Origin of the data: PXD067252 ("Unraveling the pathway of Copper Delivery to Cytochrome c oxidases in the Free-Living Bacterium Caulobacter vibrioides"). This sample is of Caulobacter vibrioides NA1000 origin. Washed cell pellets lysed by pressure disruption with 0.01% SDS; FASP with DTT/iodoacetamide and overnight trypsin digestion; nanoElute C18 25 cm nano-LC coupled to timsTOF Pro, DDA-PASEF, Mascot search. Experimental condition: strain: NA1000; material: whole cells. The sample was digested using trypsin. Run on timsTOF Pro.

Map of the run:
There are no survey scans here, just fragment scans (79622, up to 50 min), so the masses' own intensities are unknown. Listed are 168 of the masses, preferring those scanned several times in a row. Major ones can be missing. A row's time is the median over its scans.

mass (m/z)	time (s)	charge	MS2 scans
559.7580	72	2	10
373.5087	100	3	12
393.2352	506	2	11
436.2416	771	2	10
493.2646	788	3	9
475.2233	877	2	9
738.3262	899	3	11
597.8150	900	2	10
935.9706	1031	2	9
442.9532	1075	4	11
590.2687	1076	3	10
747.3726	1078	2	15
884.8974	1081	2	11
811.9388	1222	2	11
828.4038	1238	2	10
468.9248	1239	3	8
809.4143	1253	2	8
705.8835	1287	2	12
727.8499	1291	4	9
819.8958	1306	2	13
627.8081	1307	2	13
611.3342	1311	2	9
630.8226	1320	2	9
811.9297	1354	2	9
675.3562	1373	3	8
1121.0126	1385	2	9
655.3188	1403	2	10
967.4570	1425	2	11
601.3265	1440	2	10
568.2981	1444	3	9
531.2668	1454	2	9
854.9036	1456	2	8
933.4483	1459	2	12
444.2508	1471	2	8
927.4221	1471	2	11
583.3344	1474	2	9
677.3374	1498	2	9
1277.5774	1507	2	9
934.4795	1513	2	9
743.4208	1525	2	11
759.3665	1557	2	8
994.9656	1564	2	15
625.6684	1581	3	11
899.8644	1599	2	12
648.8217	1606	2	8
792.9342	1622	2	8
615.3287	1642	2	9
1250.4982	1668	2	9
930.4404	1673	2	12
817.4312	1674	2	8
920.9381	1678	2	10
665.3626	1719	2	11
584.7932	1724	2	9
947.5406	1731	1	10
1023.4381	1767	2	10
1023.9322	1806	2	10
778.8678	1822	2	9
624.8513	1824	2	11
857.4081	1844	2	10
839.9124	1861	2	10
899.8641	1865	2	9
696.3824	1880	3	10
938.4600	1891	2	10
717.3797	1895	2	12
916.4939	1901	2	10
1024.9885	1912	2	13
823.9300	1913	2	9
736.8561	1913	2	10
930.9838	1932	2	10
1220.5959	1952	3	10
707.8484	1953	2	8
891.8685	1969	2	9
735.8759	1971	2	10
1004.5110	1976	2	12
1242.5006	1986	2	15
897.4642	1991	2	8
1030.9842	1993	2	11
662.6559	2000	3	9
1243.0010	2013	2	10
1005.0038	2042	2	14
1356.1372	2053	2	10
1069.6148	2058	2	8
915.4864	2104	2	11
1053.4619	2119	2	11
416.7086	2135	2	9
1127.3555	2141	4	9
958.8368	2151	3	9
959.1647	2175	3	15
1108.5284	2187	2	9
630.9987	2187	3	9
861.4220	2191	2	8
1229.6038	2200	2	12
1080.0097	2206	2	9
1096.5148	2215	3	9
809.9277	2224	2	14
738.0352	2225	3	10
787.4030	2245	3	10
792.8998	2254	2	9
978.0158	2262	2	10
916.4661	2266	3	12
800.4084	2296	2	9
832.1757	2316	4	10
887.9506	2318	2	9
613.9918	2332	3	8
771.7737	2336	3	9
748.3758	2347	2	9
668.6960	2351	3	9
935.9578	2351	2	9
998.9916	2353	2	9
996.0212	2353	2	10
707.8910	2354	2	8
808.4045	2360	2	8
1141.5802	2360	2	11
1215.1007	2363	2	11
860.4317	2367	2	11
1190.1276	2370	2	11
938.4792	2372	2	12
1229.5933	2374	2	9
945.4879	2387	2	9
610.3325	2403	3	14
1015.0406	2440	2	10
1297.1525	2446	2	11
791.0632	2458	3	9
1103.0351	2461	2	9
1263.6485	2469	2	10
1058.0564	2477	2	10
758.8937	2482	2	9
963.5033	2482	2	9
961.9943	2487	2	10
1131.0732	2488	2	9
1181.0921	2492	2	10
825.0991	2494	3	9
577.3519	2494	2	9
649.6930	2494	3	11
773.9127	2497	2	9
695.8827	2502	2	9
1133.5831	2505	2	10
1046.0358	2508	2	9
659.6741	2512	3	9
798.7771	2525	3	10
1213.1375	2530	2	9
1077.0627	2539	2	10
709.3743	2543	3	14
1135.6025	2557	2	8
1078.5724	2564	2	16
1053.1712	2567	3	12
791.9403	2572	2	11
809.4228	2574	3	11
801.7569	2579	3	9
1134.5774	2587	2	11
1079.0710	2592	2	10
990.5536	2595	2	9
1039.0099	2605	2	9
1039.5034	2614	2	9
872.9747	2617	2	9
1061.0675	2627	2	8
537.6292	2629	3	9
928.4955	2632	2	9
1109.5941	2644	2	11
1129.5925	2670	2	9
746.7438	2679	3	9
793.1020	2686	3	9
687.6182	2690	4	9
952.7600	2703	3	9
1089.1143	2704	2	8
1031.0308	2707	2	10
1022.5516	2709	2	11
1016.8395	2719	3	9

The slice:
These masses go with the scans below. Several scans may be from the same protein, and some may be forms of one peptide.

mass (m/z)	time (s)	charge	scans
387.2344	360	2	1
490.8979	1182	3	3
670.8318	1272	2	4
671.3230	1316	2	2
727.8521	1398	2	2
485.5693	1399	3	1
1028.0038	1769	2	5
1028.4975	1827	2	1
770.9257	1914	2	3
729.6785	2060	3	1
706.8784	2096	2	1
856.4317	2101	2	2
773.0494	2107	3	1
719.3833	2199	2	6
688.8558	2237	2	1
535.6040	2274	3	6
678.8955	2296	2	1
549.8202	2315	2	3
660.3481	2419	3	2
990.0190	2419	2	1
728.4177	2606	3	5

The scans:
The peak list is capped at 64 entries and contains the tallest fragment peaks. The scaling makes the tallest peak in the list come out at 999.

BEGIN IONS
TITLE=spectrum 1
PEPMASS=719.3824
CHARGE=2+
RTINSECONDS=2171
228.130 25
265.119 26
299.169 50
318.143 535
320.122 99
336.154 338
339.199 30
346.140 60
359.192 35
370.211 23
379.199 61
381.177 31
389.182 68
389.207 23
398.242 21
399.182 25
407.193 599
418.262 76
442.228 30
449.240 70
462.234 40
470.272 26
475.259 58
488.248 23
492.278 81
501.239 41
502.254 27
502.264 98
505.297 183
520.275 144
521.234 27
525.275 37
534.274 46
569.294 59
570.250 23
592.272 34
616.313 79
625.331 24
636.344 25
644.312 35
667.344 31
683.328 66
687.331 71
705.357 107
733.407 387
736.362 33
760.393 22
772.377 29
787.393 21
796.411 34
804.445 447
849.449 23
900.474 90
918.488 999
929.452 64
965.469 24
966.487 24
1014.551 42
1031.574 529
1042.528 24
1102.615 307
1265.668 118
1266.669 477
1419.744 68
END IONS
Peaks accounted for: nothing assigned
Shortlist: no peptide assigned

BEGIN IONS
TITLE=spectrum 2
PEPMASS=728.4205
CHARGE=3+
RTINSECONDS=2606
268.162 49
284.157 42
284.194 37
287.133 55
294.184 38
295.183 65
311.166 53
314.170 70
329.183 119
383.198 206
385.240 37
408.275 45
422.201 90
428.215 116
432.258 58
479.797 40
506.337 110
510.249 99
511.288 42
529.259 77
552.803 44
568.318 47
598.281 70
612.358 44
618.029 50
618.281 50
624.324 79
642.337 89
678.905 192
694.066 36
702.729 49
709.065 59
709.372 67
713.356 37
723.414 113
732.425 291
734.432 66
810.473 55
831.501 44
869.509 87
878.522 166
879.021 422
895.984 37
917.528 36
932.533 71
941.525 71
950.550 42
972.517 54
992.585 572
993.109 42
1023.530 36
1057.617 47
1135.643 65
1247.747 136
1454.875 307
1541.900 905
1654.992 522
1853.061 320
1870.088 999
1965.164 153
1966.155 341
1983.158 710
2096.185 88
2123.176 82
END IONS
Peaks accounted for: y_2 +FK (294.184), y_4 +VL (506.337), y_6 +PE (732.425), y_7 +V (831.501), y_8 +T (932.533), y_13 (1454.875), y_14 +S (1541.900), y_15 +L (1654.992), y_16(2+) +T (878.522), y_17 +N (1870.088), y_18 +L (1983.158), b_3 +AEL (314.170), b_4 +N (428.215), b_5 +T (529.259), b_6 +L (642.337), y_16-H2O(2+) (869.509), y_17-NH3 (1853.061), y_18-H2O (1965.164), y_18-NH3 (1966.155), b_6-H2O (624.324), int(LNT) (329.183)
Shortlist:
* AELNTLSVGRPITVPEVLFK (confidence 99%)

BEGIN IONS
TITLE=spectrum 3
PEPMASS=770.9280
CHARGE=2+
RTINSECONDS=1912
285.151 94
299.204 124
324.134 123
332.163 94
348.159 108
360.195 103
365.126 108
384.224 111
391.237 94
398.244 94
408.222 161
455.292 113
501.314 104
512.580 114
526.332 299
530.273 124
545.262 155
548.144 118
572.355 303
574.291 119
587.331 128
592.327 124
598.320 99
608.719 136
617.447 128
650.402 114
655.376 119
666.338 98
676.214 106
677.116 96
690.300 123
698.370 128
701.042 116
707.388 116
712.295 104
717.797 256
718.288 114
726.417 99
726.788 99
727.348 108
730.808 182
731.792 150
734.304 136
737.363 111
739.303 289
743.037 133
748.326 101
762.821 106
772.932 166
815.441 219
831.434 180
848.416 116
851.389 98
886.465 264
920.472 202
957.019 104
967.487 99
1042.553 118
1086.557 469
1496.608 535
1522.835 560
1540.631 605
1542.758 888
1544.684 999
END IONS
Peaks accounted for: y_4 (360.195), y_6 +LV (572.355), y_8 +EN (815.441), y_8(2+) (408.222), y_9 +A (886.465), y_11 +AE (1086.557), b_3 +KLG (299.204), b_5 +GV (455.292), b_6 +A (526.332), b_7 +E (655.376), b_8 +A (726.417), y_15-NH3(2+) (698.370), int(NLVG) (384.224)
Shortlist:
* KLGGVAEAENLVGGAR (confidence 90%)

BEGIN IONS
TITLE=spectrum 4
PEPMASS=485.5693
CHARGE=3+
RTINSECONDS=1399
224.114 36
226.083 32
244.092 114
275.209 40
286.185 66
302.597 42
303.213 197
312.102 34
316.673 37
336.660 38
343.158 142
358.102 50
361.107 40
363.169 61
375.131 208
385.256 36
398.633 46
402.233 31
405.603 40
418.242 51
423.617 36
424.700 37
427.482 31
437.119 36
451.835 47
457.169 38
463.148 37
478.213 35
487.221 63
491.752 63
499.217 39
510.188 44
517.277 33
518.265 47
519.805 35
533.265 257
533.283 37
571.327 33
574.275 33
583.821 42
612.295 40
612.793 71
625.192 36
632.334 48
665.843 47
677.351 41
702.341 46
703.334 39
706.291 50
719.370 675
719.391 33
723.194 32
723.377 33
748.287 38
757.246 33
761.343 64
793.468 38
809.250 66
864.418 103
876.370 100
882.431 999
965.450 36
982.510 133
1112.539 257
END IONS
Peaks accounted for: y_2 +KR (303.213), y_3 +D (418.242), y_4 +D (533.265), y_5 +V (632.334), y_5(2+) (316.673), y_6 +S (719.370), y_7 +Y (882.431), y_9 +MV (1112.539), b_3 +VDQ (343.158), y_2-NH3 (286.185), y_6-NH3 (702.341), y_7-H2O (864.418), y_10-NH3(2+) (612.295), b_4-NH3 (457.169), int(DQ) (244.092), int(DQM) (375.131)
Shortlist:
* VDQMVYSVDDKR (confidence 99%)

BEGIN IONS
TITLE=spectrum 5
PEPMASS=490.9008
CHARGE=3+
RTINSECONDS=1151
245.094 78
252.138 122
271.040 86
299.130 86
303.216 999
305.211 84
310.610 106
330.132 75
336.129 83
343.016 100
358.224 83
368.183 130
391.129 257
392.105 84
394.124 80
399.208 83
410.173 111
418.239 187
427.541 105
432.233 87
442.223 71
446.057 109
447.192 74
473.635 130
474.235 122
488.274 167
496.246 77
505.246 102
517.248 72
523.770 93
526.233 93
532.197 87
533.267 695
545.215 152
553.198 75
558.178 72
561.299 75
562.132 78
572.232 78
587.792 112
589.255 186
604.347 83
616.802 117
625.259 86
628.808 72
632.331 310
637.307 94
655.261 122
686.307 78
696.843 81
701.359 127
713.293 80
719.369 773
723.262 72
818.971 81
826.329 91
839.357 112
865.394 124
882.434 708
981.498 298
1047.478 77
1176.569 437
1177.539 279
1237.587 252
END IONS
Relative to scan 4, the neutral mass is about 15.99 Da heavier. Shared peaks include that scan's y_2, y_3, y_4, y_5, y_6 and y_7.
Peaks accounted for: y_2 +KR (303.216), y_3 +D (418.239), y_4 +D (533.267), y_5 +V (632.331), y_6 +S (719.369), y_7 +Y (882.434), y_8 +V (981.498), y_10(2+) +QM(+15.99) (628.808), y_11(2+) +D (686.307), b_5 (589.255), b_7 +YS (839.357), y_6-H2O (701.359), y_7-NH3 (865.394), b_5-NH3 (572.232), int(VDD) (330.132), int(DQM(+15.99)) (391.129), int(M(+15.99)VY) (410.173)
Shortlist:
* VDQM(+15.99)VYSVDDKR (confidence 99%)

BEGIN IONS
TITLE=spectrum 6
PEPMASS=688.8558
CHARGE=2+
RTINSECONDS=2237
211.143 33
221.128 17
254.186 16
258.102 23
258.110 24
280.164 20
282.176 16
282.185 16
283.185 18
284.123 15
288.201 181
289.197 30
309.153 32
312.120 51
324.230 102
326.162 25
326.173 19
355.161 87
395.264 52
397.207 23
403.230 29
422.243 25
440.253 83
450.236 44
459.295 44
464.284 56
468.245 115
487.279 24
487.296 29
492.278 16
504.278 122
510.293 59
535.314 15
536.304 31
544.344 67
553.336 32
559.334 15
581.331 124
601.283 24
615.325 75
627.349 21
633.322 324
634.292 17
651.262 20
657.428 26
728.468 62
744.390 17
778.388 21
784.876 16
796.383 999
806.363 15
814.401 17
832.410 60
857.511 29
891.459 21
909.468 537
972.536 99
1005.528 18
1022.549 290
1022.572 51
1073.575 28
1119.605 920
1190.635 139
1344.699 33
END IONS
Peaks accounted for: y_2 +LR (288.201), y_3 +D (403.230), y_4 +T (504.278), y_5 +E (633.322), y_6 +Y (796.383), y_7 +L (909.468), y_8 +L (1022.549), y_9 +P (1119.605), y_10 +A (1190.635), b_3 +ADA (258.110), b_4 +P (355.161), b_5 +L (468.245), b_6 +L (581.331), b_7 +Y (744.390), y_7-H2O (891.459), y_8-NH3 (1005.528), b_5-H2O (450.236), a_5 (440.253), a_6 (553.336), int(PL) (211.143), int(DAP) (284.123), int(PLL) (324.230), int(APLL) (395.264), int(DAPL) (397.207)
Shortlist:
* ADAPLLYETDLR (confidence 99%)

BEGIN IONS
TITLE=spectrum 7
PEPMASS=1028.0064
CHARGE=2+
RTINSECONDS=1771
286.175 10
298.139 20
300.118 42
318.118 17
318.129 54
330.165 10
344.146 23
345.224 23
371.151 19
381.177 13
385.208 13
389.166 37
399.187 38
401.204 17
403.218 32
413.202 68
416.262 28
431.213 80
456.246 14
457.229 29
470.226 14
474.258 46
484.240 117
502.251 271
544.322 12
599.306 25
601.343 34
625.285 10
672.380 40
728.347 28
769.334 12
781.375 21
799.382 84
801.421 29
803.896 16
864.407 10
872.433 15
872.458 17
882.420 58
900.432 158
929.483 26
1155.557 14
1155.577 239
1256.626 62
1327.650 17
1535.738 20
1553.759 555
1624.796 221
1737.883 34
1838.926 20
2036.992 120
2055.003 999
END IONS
Peaks accounted for: y_3 +GIR (345.224), y_4 +A (416.262), y_5 +Q (544.322), y_6 +G (601.343), y_7 +A (672.380), y_8 +E (801.421), y_9 +A (872.458), y_10 +G (929.483), y_12 +PE (1155.577), y_13 +T (1256.626), y_14 +A (1327.650), y_16 +PE (1553.759), y_17 +A (1624.796), y_18 +I (1737.883), y_19 +T (1838.926), b_3 +TDT (318.129), b_4 +I (431.213), b_5 +A (502.251), b_6 +P (599.306), b_7 +E (728.347), b_8 +A (799.382), b_9 +T (900.432), y_16-H2O (1535.738), y_17-H2O(2+) (803.896), b_3-H2O (300.118), b_4-H2O (413.202), b_5-H2O (484.240), b_8-H2O (781.375), b_9-H2O (882.420), a_4 (403.218), a_5 (474.258), a_9 (872.433), p (2055.003), int(TIA) (286.175), int(APE) (298.139), int(DTI) (330.165), int(PEAT) (399.187), int(DTIA) (401.204), int(PEATPE) (625.285)
Shortlist:
* TDTIAPEATPEGAEAGQAGIR (confidence 99%)

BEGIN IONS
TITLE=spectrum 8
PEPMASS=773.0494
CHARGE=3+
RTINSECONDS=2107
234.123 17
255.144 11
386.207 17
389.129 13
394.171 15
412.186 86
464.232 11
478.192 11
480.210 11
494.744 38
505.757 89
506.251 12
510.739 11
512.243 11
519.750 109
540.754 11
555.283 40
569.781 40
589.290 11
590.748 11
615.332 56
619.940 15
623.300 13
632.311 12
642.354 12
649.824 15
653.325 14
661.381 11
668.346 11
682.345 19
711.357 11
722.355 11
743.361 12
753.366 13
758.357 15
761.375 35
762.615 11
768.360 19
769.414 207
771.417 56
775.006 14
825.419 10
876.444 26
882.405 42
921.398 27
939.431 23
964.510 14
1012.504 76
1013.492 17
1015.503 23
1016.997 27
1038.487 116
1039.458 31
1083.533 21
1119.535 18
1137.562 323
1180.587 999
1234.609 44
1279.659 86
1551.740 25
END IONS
Peaks accounted for: y_5 (615.332), y_7 +PG (769.414), y_10 +GGE (1012.504), y_11 +A (1083.533), y_12 +P (1180.587), y_13 +V (1279.659), b_4 (478.192), b_6 +KF (753.366), b_7 +E (882.405), b_8 +G (939.431), b_9 +V (1038.487), b_9(2+) (519.750), b_10 +V (1137.562), b_11 +P (1234.609), b_12(2+) +A (653.325), b_8-H2O (921.398), b_9-H2O(2+) (510.739), b_10-H2O (1119.535), a_2 (234.123), int(PAGGE) (412.186)
Shortlist:
* FNESKFEGVVPAGGEPGPLEEK (confidence 90%)

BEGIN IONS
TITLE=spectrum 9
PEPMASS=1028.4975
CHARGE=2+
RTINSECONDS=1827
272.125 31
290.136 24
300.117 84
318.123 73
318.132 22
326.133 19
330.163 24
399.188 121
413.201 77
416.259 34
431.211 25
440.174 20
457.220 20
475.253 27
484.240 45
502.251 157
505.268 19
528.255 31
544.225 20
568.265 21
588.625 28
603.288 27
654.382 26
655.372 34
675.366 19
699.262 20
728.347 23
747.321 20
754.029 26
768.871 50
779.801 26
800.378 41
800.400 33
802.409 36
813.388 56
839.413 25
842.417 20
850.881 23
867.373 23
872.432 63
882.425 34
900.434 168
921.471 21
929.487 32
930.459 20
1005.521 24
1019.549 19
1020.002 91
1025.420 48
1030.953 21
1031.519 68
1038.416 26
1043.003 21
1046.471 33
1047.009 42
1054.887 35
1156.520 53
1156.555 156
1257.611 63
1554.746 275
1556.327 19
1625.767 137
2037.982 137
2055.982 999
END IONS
Relative to scan 7, the neutral mass is about 0.98 Da heavier. Shared peaks include scan 7's b_3, b_4, b_5, b_7, b_9 and y_4. Moved by the same mass: that scan's y_8 to 802.409, y_10 to 930.459, y_12 to 1156.555, y_13 to 1257.611, y_16 to 1554.746.
Peaks accounted for: y_4 (416.259), y_8 (802.409), y_10 +GA (930.459), y_12 +PE (1156.555), y_13 +T (1257.611), y_16 +PEA (1554.746), y_17 +A (1625.767), y_17(2+) (813.388), b_3 +TDT (318.132), b_4 +I (431.211), b_5 +A (502.251), b_7 +PE (728.347), b_9 +AT (900.434), y_10-NH3(2+) (457.220), y_16-H2O(2+) (768.871), b_3-H2O (300.117), b_4-H2O (413.201), b_5-H2O (484.240), b_9-H2O (882.425), a_3 (290.136), a_9 (872.432), p (2055.982), int(AEA) (272.125), int(PEAT) (399.188)
Shortlist:
* TDTIAPEATPEGAEAGQ(+0.98)AGIR (confidence 85%)
* something else (confidence 15%)

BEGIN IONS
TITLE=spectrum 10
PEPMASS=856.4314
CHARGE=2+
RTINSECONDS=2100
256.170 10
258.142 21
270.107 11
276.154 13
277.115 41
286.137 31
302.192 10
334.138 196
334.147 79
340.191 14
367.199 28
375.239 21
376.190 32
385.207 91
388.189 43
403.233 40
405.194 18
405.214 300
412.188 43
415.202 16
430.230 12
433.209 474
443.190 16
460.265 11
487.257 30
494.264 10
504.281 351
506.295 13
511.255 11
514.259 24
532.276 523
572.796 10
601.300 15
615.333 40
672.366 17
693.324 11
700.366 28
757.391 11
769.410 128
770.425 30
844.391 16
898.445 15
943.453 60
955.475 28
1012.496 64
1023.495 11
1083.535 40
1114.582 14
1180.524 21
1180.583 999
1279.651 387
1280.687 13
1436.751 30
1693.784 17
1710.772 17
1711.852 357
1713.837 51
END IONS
Compared with scan 8, the neutral mass is about 605.28 Da lighter. The peaks in common include that scan's y_5, y_7, y_10, y_11, y_12 and y_13. Moved by the same mass: that scan's b_9 to 433.209 (b_4 here), b_10 to 532.276 (b_5 here).
Peaks accounted for: y_2 +EK (276.154), y_3 +E (405.194), y_5 +PL (615.333), y_6 +G (672.366), y_7 +P (769.410), y_8 +E (898.445), y_9 +G (955.475), y_10 +G (1012.496), y_11 +A (1083.535), y_12 +P (1180.583), y_13 +V (1279.651), b_2 +FE (277.115), b_3 +G (334.138), b_4 +V (433.209), b_5 +V (532.276), b_7 +PA (700.366), b_8 +G (757.391), b_10 +GE (943.453), y_2-H2O (258.142), b_4-H2O (415.202), b_5-H2O (514.259), a_4 (405.214), a_5 (504.281), p (1711.852), int(EGVV) (385.207), int(PGPLE) (494.264)
Shortlist:
* FEGVVPAGGEPGPLEEK (confidence 99%)

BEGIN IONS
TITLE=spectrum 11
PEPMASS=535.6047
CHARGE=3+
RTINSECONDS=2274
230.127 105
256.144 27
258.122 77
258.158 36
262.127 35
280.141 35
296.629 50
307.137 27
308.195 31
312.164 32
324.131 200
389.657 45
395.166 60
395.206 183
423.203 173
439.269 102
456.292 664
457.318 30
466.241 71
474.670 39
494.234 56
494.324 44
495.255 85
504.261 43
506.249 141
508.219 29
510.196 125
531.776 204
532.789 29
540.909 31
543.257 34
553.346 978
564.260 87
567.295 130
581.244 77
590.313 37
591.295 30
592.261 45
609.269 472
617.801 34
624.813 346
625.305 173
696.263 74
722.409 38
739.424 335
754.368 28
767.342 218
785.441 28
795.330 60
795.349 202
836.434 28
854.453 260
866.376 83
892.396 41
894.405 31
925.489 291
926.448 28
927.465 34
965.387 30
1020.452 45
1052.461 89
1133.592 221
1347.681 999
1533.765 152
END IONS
Peaks accounted for: y_4 (456.292), y_5 +P (553.346), y_6 +W (739.424), y_7 +D (854.453), y_8 +A (925.489), y_9(2+) +H (531.776), y_10 +A (1133.592), y_10(2+) (567.295), y_11(2+) +D (624.813), y_12 +V (1347.681), y_13 +W (1533.765), b_2 +AW (258.122), b_5 +VDA (543.257), b_8 +HAD (866.376), b_9 +W (1052.461), y_4-NH3 (439.269), y_6-NH3 (722.409), y_7-H2O (836.434), a_2 (230.127), int(AHA) (280.141), int(PPL) (308.195), int(DAH) (324.131), int(DAHA) (395.166)
Shortlist:
* AWVDAHADWPPLAR (confidence 99%)

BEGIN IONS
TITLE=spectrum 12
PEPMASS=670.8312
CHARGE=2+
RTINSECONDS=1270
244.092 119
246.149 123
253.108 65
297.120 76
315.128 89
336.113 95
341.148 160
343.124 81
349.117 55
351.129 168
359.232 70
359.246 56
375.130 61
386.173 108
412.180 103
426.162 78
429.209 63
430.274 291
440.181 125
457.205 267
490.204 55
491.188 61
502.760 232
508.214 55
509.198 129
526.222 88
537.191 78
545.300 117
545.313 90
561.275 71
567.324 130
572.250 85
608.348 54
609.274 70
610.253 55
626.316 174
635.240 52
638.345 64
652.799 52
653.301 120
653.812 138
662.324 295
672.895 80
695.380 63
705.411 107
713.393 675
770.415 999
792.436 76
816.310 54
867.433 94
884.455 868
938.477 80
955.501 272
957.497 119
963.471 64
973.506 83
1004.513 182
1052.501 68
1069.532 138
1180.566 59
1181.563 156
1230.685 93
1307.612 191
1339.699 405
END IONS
Peaks accounted for: y_3 +IAR (359.246), y_4 +A (430.274), y_5 +D (545.300), y_7 +PA (713.393), y_8 +G (770.415), y_9 +N (884.455), y_10 +A (955.501), y_11 +N (1069.532), b_4 (386.173), b_5 +A (457.205), y_7-H2O (695.380), y_9-NH3 (867.433), y_10-NH3 (938.477), y_11-NH3 (1052.501), y_12-H2O (1180.566), y_12-NH3 (1181.563), y_13-H2O(2+) (626.316), b_5-NH3 (440.181), b_7-H2O (610.253), a_5 (429.209), p-NH3(2+) (662.324), int(EN) (244.092), int(AEN-H2O) (297.120), int(AEN) (315.128), int(GPAD) (341.148)
Shortlist:
* AAENANGPADAIAR (confidence 99%)

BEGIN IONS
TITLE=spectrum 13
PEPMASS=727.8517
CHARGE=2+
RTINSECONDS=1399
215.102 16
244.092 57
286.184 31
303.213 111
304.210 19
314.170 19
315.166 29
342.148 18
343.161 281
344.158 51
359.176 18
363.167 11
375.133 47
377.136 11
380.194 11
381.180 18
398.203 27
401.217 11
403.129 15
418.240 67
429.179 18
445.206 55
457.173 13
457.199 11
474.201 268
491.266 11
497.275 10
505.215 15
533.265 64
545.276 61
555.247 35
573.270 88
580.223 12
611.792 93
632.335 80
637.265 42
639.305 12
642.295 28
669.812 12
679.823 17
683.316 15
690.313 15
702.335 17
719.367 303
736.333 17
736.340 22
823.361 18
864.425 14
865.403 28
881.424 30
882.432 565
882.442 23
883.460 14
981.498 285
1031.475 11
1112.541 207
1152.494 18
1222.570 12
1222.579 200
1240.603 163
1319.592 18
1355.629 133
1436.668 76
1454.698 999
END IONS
Same neutral mass as scan 4, in a different charge state and at about the same time. Recurring here: scan 4's b_3, y_2, y_3, y_4, y_5, y_6, y_7 and y_9.
Peaks accounted for: y_2 +KR (303.213), y_3 +D (418.240), y_4 +D (533.265), y_5 +V (632.335), y_6 +S (719.367), y_7 +Y (882.432), y_8 +V (981.498), y_9 +M (1112.541), y_10 +Q (1240.603), y_11 +D (1355.629), b_2 +VD (215.102), b_3 +Q (343.161), b_4 +M (474.201), b_5 +V (573.270), b_6 +Y (736.333), b_7 +S (823.361), b_10 +VDD (1152.494), y_2-NH3 (286.184), y_3-NH3 (401.217), y_6-NH3 (702.335), y_7-H2O (864.425), y_7-NH3 (865.403), y_10-H2O (1222.579), y_10-H2O(2+) (611.792), b_4-NH3 (457.173), a_3 (315.166), a_5 (545.276), p (1454.698), int(DQ) (244.092), int(QMV) (359.176), int(DQM) (375.133)
Shortlist:
* VDQMVYSVDDKR (confidence 99%)

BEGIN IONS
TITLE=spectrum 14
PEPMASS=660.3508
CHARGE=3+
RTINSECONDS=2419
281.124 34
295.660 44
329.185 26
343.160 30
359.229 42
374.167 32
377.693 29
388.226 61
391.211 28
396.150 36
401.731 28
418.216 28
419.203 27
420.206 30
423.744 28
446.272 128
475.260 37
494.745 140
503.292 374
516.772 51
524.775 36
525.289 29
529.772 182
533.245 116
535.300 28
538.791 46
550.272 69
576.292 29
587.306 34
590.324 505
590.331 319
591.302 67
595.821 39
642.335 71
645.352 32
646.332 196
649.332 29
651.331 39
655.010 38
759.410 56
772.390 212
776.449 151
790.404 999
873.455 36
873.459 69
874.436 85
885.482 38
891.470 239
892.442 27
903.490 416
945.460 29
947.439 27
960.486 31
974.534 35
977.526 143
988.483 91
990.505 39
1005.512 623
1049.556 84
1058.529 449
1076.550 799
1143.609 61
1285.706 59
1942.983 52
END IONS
Peaks accounted for: y_4 (446.272), y_5 +G (503.292), y_6 +S (590.324), y_8 +EA (790.404), y_9 +L (903.490), y_10 +A (974.534), b_5 (550.272), b_7 +IL (776.449), b_8 +D (891.470), b_9 +N (1005.512), b_10 +A (1076.550), y_8-H2O (772.390), y_9-H2O (885.482), b_4-H2O (418.216), b_4-NH3 (419.203), b_5-NH3 (533.245), b_6-H2O (645.352), b_6-NH3 (646.332), b_7-NH3 (759.410), b_8-H2O (873.459), b_8-NH3 (874.436), b_9-NH3 (988.483), b_9-NH3(2+) (494.745), b_10-H2O (1058.529), b_10-H2O(2+) (529.772), b_12-NH3(2+) (651.331), int(LDN) (343.160)
Shortlist:
* QGIHNILDNALEASGSALR (confidence 99%)

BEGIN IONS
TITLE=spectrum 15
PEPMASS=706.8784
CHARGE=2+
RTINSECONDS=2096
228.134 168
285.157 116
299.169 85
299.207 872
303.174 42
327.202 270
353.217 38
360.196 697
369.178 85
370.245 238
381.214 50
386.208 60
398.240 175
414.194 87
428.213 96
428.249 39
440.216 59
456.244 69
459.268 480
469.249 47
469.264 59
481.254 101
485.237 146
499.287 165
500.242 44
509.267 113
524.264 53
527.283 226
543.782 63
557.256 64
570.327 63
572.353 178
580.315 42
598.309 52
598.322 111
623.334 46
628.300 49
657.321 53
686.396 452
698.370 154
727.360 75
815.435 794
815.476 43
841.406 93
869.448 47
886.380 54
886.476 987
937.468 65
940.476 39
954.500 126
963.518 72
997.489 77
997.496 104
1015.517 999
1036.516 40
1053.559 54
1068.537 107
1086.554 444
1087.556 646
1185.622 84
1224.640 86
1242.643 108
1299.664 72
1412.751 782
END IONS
Against scan 3, this peptide measures about 128.10 Da lighter. The peaks in common include scan 3's y_4, y_6, y_8, y_9 and y_11. Moved by the same mass: scan 3's b_5 to 327.202 (b_4 here), b_6 to 398.240 (b_5 here), b_7 to 527.283 (b_6 here), b_8 to 598.322 (b_7 here).
Peaks accounted for: y_3 +GAR (303.174), y_4 +G (360.196), y_5 +V (459.268), y_6 +L (572.353), y_7 +N (686.396), y_8 +E (815.435), y_9 +A (886.476), y_10 +E (1015.517), y_11 +A (1086.554), y_11(2+) (543.782), y_12 +V (1185.622), y_13 +G (1242.643), y_14 +G (1299.664), b_3 +LGG (228.134), b_4 +V (327.202), b_5 +A (398.240), b_6 +E (527.283), b_7 +A (598.322), b_8 +E (727.360), b_9 +N (841.406), b_11 +LV (1053.559), y_9-NH3 (869.448), y_11-H2O (1068.537), y_13-H2O (1224.640), b_6-H2O (509.267), b_7-H2O (580.315), b_10-NH3 (937.468), a_4 (299.207), a_5 (370.245), a_6 (499.287), a_7 (570.327), p-NH3(2+) (698.370), p (1412.751), int(GGVA) (285.157), int(AENL) (428.213), int(ENLV) (456.244)
Shortlist:
* LGGVAEAENLVGGAR (confidence 99%)

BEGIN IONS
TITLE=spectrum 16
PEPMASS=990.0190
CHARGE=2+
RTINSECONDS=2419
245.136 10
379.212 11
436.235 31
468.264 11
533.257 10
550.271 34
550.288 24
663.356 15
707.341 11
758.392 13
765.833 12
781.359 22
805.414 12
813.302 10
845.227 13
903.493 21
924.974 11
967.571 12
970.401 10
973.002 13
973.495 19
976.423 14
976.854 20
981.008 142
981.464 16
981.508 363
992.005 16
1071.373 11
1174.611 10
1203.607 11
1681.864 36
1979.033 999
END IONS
Peaks accounted for: y_9 (903.493), y_12 +DNA (1203.607), b_4 (436.235), b_5 +N (550.271), b_6 +I (663.356), b_5-NH3 (533.257), b_15-H2O(2+) (758.392), p-H2O(2+) (981.008), p-NH3(2+) (981.508), p (1979.033)
Shortlist:
* QGIHNILDNALEASGSALR (confidence 90%)

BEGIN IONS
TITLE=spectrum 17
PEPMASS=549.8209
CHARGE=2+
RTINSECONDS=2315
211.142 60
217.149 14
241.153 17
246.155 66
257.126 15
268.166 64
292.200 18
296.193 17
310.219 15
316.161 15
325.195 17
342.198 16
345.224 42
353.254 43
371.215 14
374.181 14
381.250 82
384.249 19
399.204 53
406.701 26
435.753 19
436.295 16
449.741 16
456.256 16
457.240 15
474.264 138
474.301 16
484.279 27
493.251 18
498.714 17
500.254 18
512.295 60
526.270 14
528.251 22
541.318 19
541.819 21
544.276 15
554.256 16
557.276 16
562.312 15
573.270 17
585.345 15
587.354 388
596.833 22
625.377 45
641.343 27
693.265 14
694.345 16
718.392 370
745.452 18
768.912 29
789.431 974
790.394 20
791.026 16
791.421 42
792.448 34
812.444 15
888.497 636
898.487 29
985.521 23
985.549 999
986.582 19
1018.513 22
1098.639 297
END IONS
Peaks accounted for: y_2 +AR (246.155), y_3 +V (345.224), y_4 +E (474.264), y_5 +L (587.354), y_6 +M (718.392), y_7 +A (789.431), y_8 +V (888.497), y_9 +P (985.549), b_2 +LP (211.142), b_4 +VA (381.250), b_5 +M (512.295), b_6 +L (625.377), y_4-H2O (456.256), y_4-NH3 (457.240), y_8-H2O(2+) (435.753), y_9-H2O(2+) (484.279), b_3-H2O (292.200), a_4 (353.254), p-NH3(2+) (541.318), p (1098.639), int(PVA) (268.166), int(PVAM) (399.204), p-NH3(2+) M+1 (541.819)
Shortlist:
* LPVAMLEVAR (confidence 99%)

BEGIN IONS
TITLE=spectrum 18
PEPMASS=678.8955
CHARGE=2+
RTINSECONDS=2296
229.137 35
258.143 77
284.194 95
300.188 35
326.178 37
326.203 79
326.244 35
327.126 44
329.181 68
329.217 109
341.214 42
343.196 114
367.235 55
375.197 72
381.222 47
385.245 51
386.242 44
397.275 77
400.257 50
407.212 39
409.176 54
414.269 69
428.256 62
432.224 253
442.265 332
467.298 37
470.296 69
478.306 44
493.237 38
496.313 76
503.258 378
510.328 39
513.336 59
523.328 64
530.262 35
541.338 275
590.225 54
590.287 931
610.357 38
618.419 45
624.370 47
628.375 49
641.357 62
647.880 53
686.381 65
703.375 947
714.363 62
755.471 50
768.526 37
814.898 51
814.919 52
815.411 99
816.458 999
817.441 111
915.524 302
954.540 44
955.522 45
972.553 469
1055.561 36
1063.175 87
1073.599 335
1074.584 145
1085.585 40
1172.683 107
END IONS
Peaks accounted for: y_3 +EAR (375.197), y_4 +G (432.224), y_5 +A (503.258), y_6 +S (590.287), y_7 +L (703.375), y_8 +L (816.458), y_9 +V (915.524), y_10 +G (972.553), y_11 +T (1073.599), y_12 +V (1172.683), b_3 +AIV (284.194), b_4 +T (385.245), b_5 +G (442.265), b_6 +V (541.338), y_10-H2O (954.540), y_10-NH3 (955.522), b_4-H2O (367.235), b_6-H2O (523.328), a_5 (414.269), a_6 (513.336), int(VTG) (258.143), int(VLL) (326.244), int(LSAG) (329.181)
Shortlist:
* AIVTGVLLSAGEAR (confidence 99%)

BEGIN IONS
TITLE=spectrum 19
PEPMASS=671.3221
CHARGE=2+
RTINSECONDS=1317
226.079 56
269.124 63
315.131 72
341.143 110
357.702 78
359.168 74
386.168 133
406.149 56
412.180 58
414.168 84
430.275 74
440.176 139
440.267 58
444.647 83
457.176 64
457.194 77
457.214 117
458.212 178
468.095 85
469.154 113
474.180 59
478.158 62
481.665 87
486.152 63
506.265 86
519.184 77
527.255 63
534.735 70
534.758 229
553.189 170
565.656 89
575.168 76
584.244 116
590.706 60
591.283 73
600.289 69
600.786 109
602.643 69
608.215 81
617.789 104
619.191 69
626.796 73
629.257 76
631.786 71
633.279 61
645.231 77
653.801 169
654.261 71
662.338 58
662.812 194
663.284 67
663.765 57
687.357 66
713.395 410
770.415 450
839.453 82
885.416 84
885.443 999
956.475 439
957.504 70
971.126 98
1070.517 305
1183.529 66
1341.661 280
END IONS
Compared with scan 12, the neutral mass is about 0.98 Da heavier. Shared peaks include that scan's b_4, y_4, y_7 and y_8. Shifted by that mass: scan 12's y_9 to 885.443, y_10 to 956.475, y_11 to 1070.517.
Peaks accounted for: y_4 (430.275), y_7 +PAD (713.395), y_8 +G (770.415), y_9 +N(+0.98) (885.443), y_10 +A (956.475), y_11 +N (1070.517), y_12(2+) +E (600.289), b_4 (386.168), b_7 +AN(+0.98)G (629.257), y_11-NH3(2+) (527.255), y_12-H2O(2+) (591.283), y_13-H2O(2+) (626.796), b_5-NH3 (440.176), p-NH3(2+) (662.812), int(AEN) (315.131), int(AN(+0.98)GP) (341.143)
Shortlist:
* AAENAN(+0.98)GPADAIAR (confidence 99%)

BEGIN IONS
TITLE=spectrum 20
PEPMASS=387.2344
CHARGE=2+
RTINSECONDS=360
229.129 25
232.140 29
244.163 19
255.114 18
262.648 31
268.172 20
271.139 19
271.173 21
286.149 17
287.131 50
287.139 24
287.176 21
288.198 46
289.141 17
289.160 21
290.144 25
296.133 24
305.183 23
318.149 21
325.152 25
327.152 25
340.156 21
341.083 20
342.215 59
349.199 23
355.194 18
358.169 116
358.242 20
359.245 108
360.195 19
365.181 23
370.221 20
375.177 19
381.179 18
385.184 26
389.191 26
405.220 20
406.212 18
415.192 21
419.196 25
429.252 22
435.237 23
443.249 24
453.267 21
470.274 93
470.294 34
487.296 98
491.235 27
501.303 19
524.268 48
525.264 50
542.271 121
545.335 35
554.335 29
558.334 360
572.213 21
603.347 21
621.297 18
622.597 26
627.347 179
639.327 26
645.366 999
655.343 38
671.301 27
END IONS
Peaks accounted for: y_2 +LR (288.198), y_3 +A (359.245), y_4 +Q (487.296), y_5 +A (558.334), y_6 +S (645.366), b_3 +KSA (287.176), y_2-NH3 (271.173), y_3-NH3 (342.215), y_4-NH3 (470.274), y_6-H2O (627.347), int(AQA) (271.139), int(SAQA) (358.169)
Shortlist:
* KSAQALR (confidence 95%)

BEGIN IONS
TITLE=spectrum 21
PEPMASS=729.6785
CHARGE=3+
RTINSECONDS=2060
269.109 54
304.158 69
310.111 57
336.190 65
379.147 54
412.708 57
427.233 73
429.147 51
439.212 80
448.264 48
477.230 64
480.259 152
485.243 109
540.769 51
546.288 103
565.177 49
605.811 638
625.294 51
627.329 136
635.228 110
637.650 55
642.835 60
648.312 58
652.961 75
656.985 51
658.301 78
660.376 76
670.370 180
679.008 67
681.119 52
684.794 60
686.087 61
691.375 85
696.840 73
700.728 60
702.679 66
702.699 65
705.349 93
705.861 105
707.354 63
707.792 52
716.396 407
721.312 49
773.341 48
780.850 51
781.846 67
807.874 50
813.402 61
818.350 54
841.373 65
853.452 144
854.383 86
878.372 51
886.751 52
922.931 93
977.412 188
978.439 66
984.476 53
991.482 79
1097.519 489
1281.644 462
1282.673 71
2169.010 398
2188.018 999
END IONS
Peaks accounted for: y_2 +ER (304.158), y_4 +IE (546.288), y_6 +GL (716.396), y_7 +H (853.452), y_7(2+) (427.233), y_9 +ED (1097.519), y_10(2+) +L (605.811), y_11 +A (1281.644), y_12(2+) +Q (705.349), y_13(2+) +C(+47.98) (780.850), y_14(2+) +F (854.383), y_15(2+) +H (922.931), y_16(3+) +Q (658.301), b_4 (480.259), b_5 +F (627.329), b_8 +C(+47.98)QA (977.412), y_12-NH3(2+) (696.840), y_16-NH3(2+) (978.439)
Shortlist:
* LTQHFC(+47.98)QALEDHGLIEER (confidence 90%)

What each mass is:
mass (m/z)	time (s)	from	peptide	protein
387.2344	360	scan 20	KSAQALR	metG
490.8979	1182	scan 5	VDQM(+15.99)VYSVDDKR	metG
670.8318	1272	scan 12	AAENANGPADAIAR	histidine kinase (A0A0H3C988)
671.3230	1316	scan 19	AAENAN(+0.98)GPADAIAR	histidine kinase (A0A0H3C988)
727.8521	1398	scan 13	VDQMVYSVDDKR	metG
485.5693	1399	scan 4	VDQMVYSVDDKR	metG
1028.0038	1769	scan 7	TDTIAPEATPEGAEAGQAGIR	secB
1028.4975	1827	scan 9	TDTIAPEATPEGAEAGQ(+0.98)AGIR	secB
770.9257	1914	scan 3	KLGGVAEAENLVGGAR	histidine kinase (A0A0H3C988)
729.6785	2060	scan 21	LTQHFC(+47.98)QALEDHGLIEER	metG
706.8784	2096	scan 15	LGGVAEAENLVGGAR	histidine kinase (A0A0H3C988)
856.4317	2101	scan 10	FEGVVPAGGEPGPLEEK	metG
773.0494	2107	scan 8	FNESKFEGVVPAGGEPGPLEEK	metG
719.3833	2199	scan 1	unknown	-
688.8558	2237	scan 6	ADAPLLYETDLR	histidine kinase (A0A0H3C988)
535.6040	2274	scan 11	AWVDAHADWPPLAR	metG
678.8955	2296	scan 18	AIVTGVLLSAGEAR	histidine kinase (A0A0H3C988)
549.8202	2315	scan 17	LPVAMLEVAR	histidine kinase (A0A0H3C988)
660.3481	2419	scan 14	QGIHNILDNALEASGSALR	histidine kinase (A0A0H3C988)
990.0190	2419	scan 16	QGIHNILDNALEASGSALR	histidine kinase (A0A0H3C988)
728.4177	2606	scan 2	AELNTLSVGRPITVPEVLFK	metG

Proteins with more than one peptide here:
- Scans 2, 4, 5, 8, 10, 11, 13, 20 and 21: 7 peptides of Methionine--tRNA ligase (metG, B8H5U4). These scans cover residues 103-132, 202-215, 408-429, 452-458 and 532-551 of its 569 residues.
- Scans 3, 6, 12, 14, 15, 16, 17, 18 and 19: 7 peptides of histidine kinase (CCNA_01846, A0A0H3C988). These scans cover residues 21-34, 282-295, 320-331, 344-362, 417-432 and 437-446 of its 448 residues.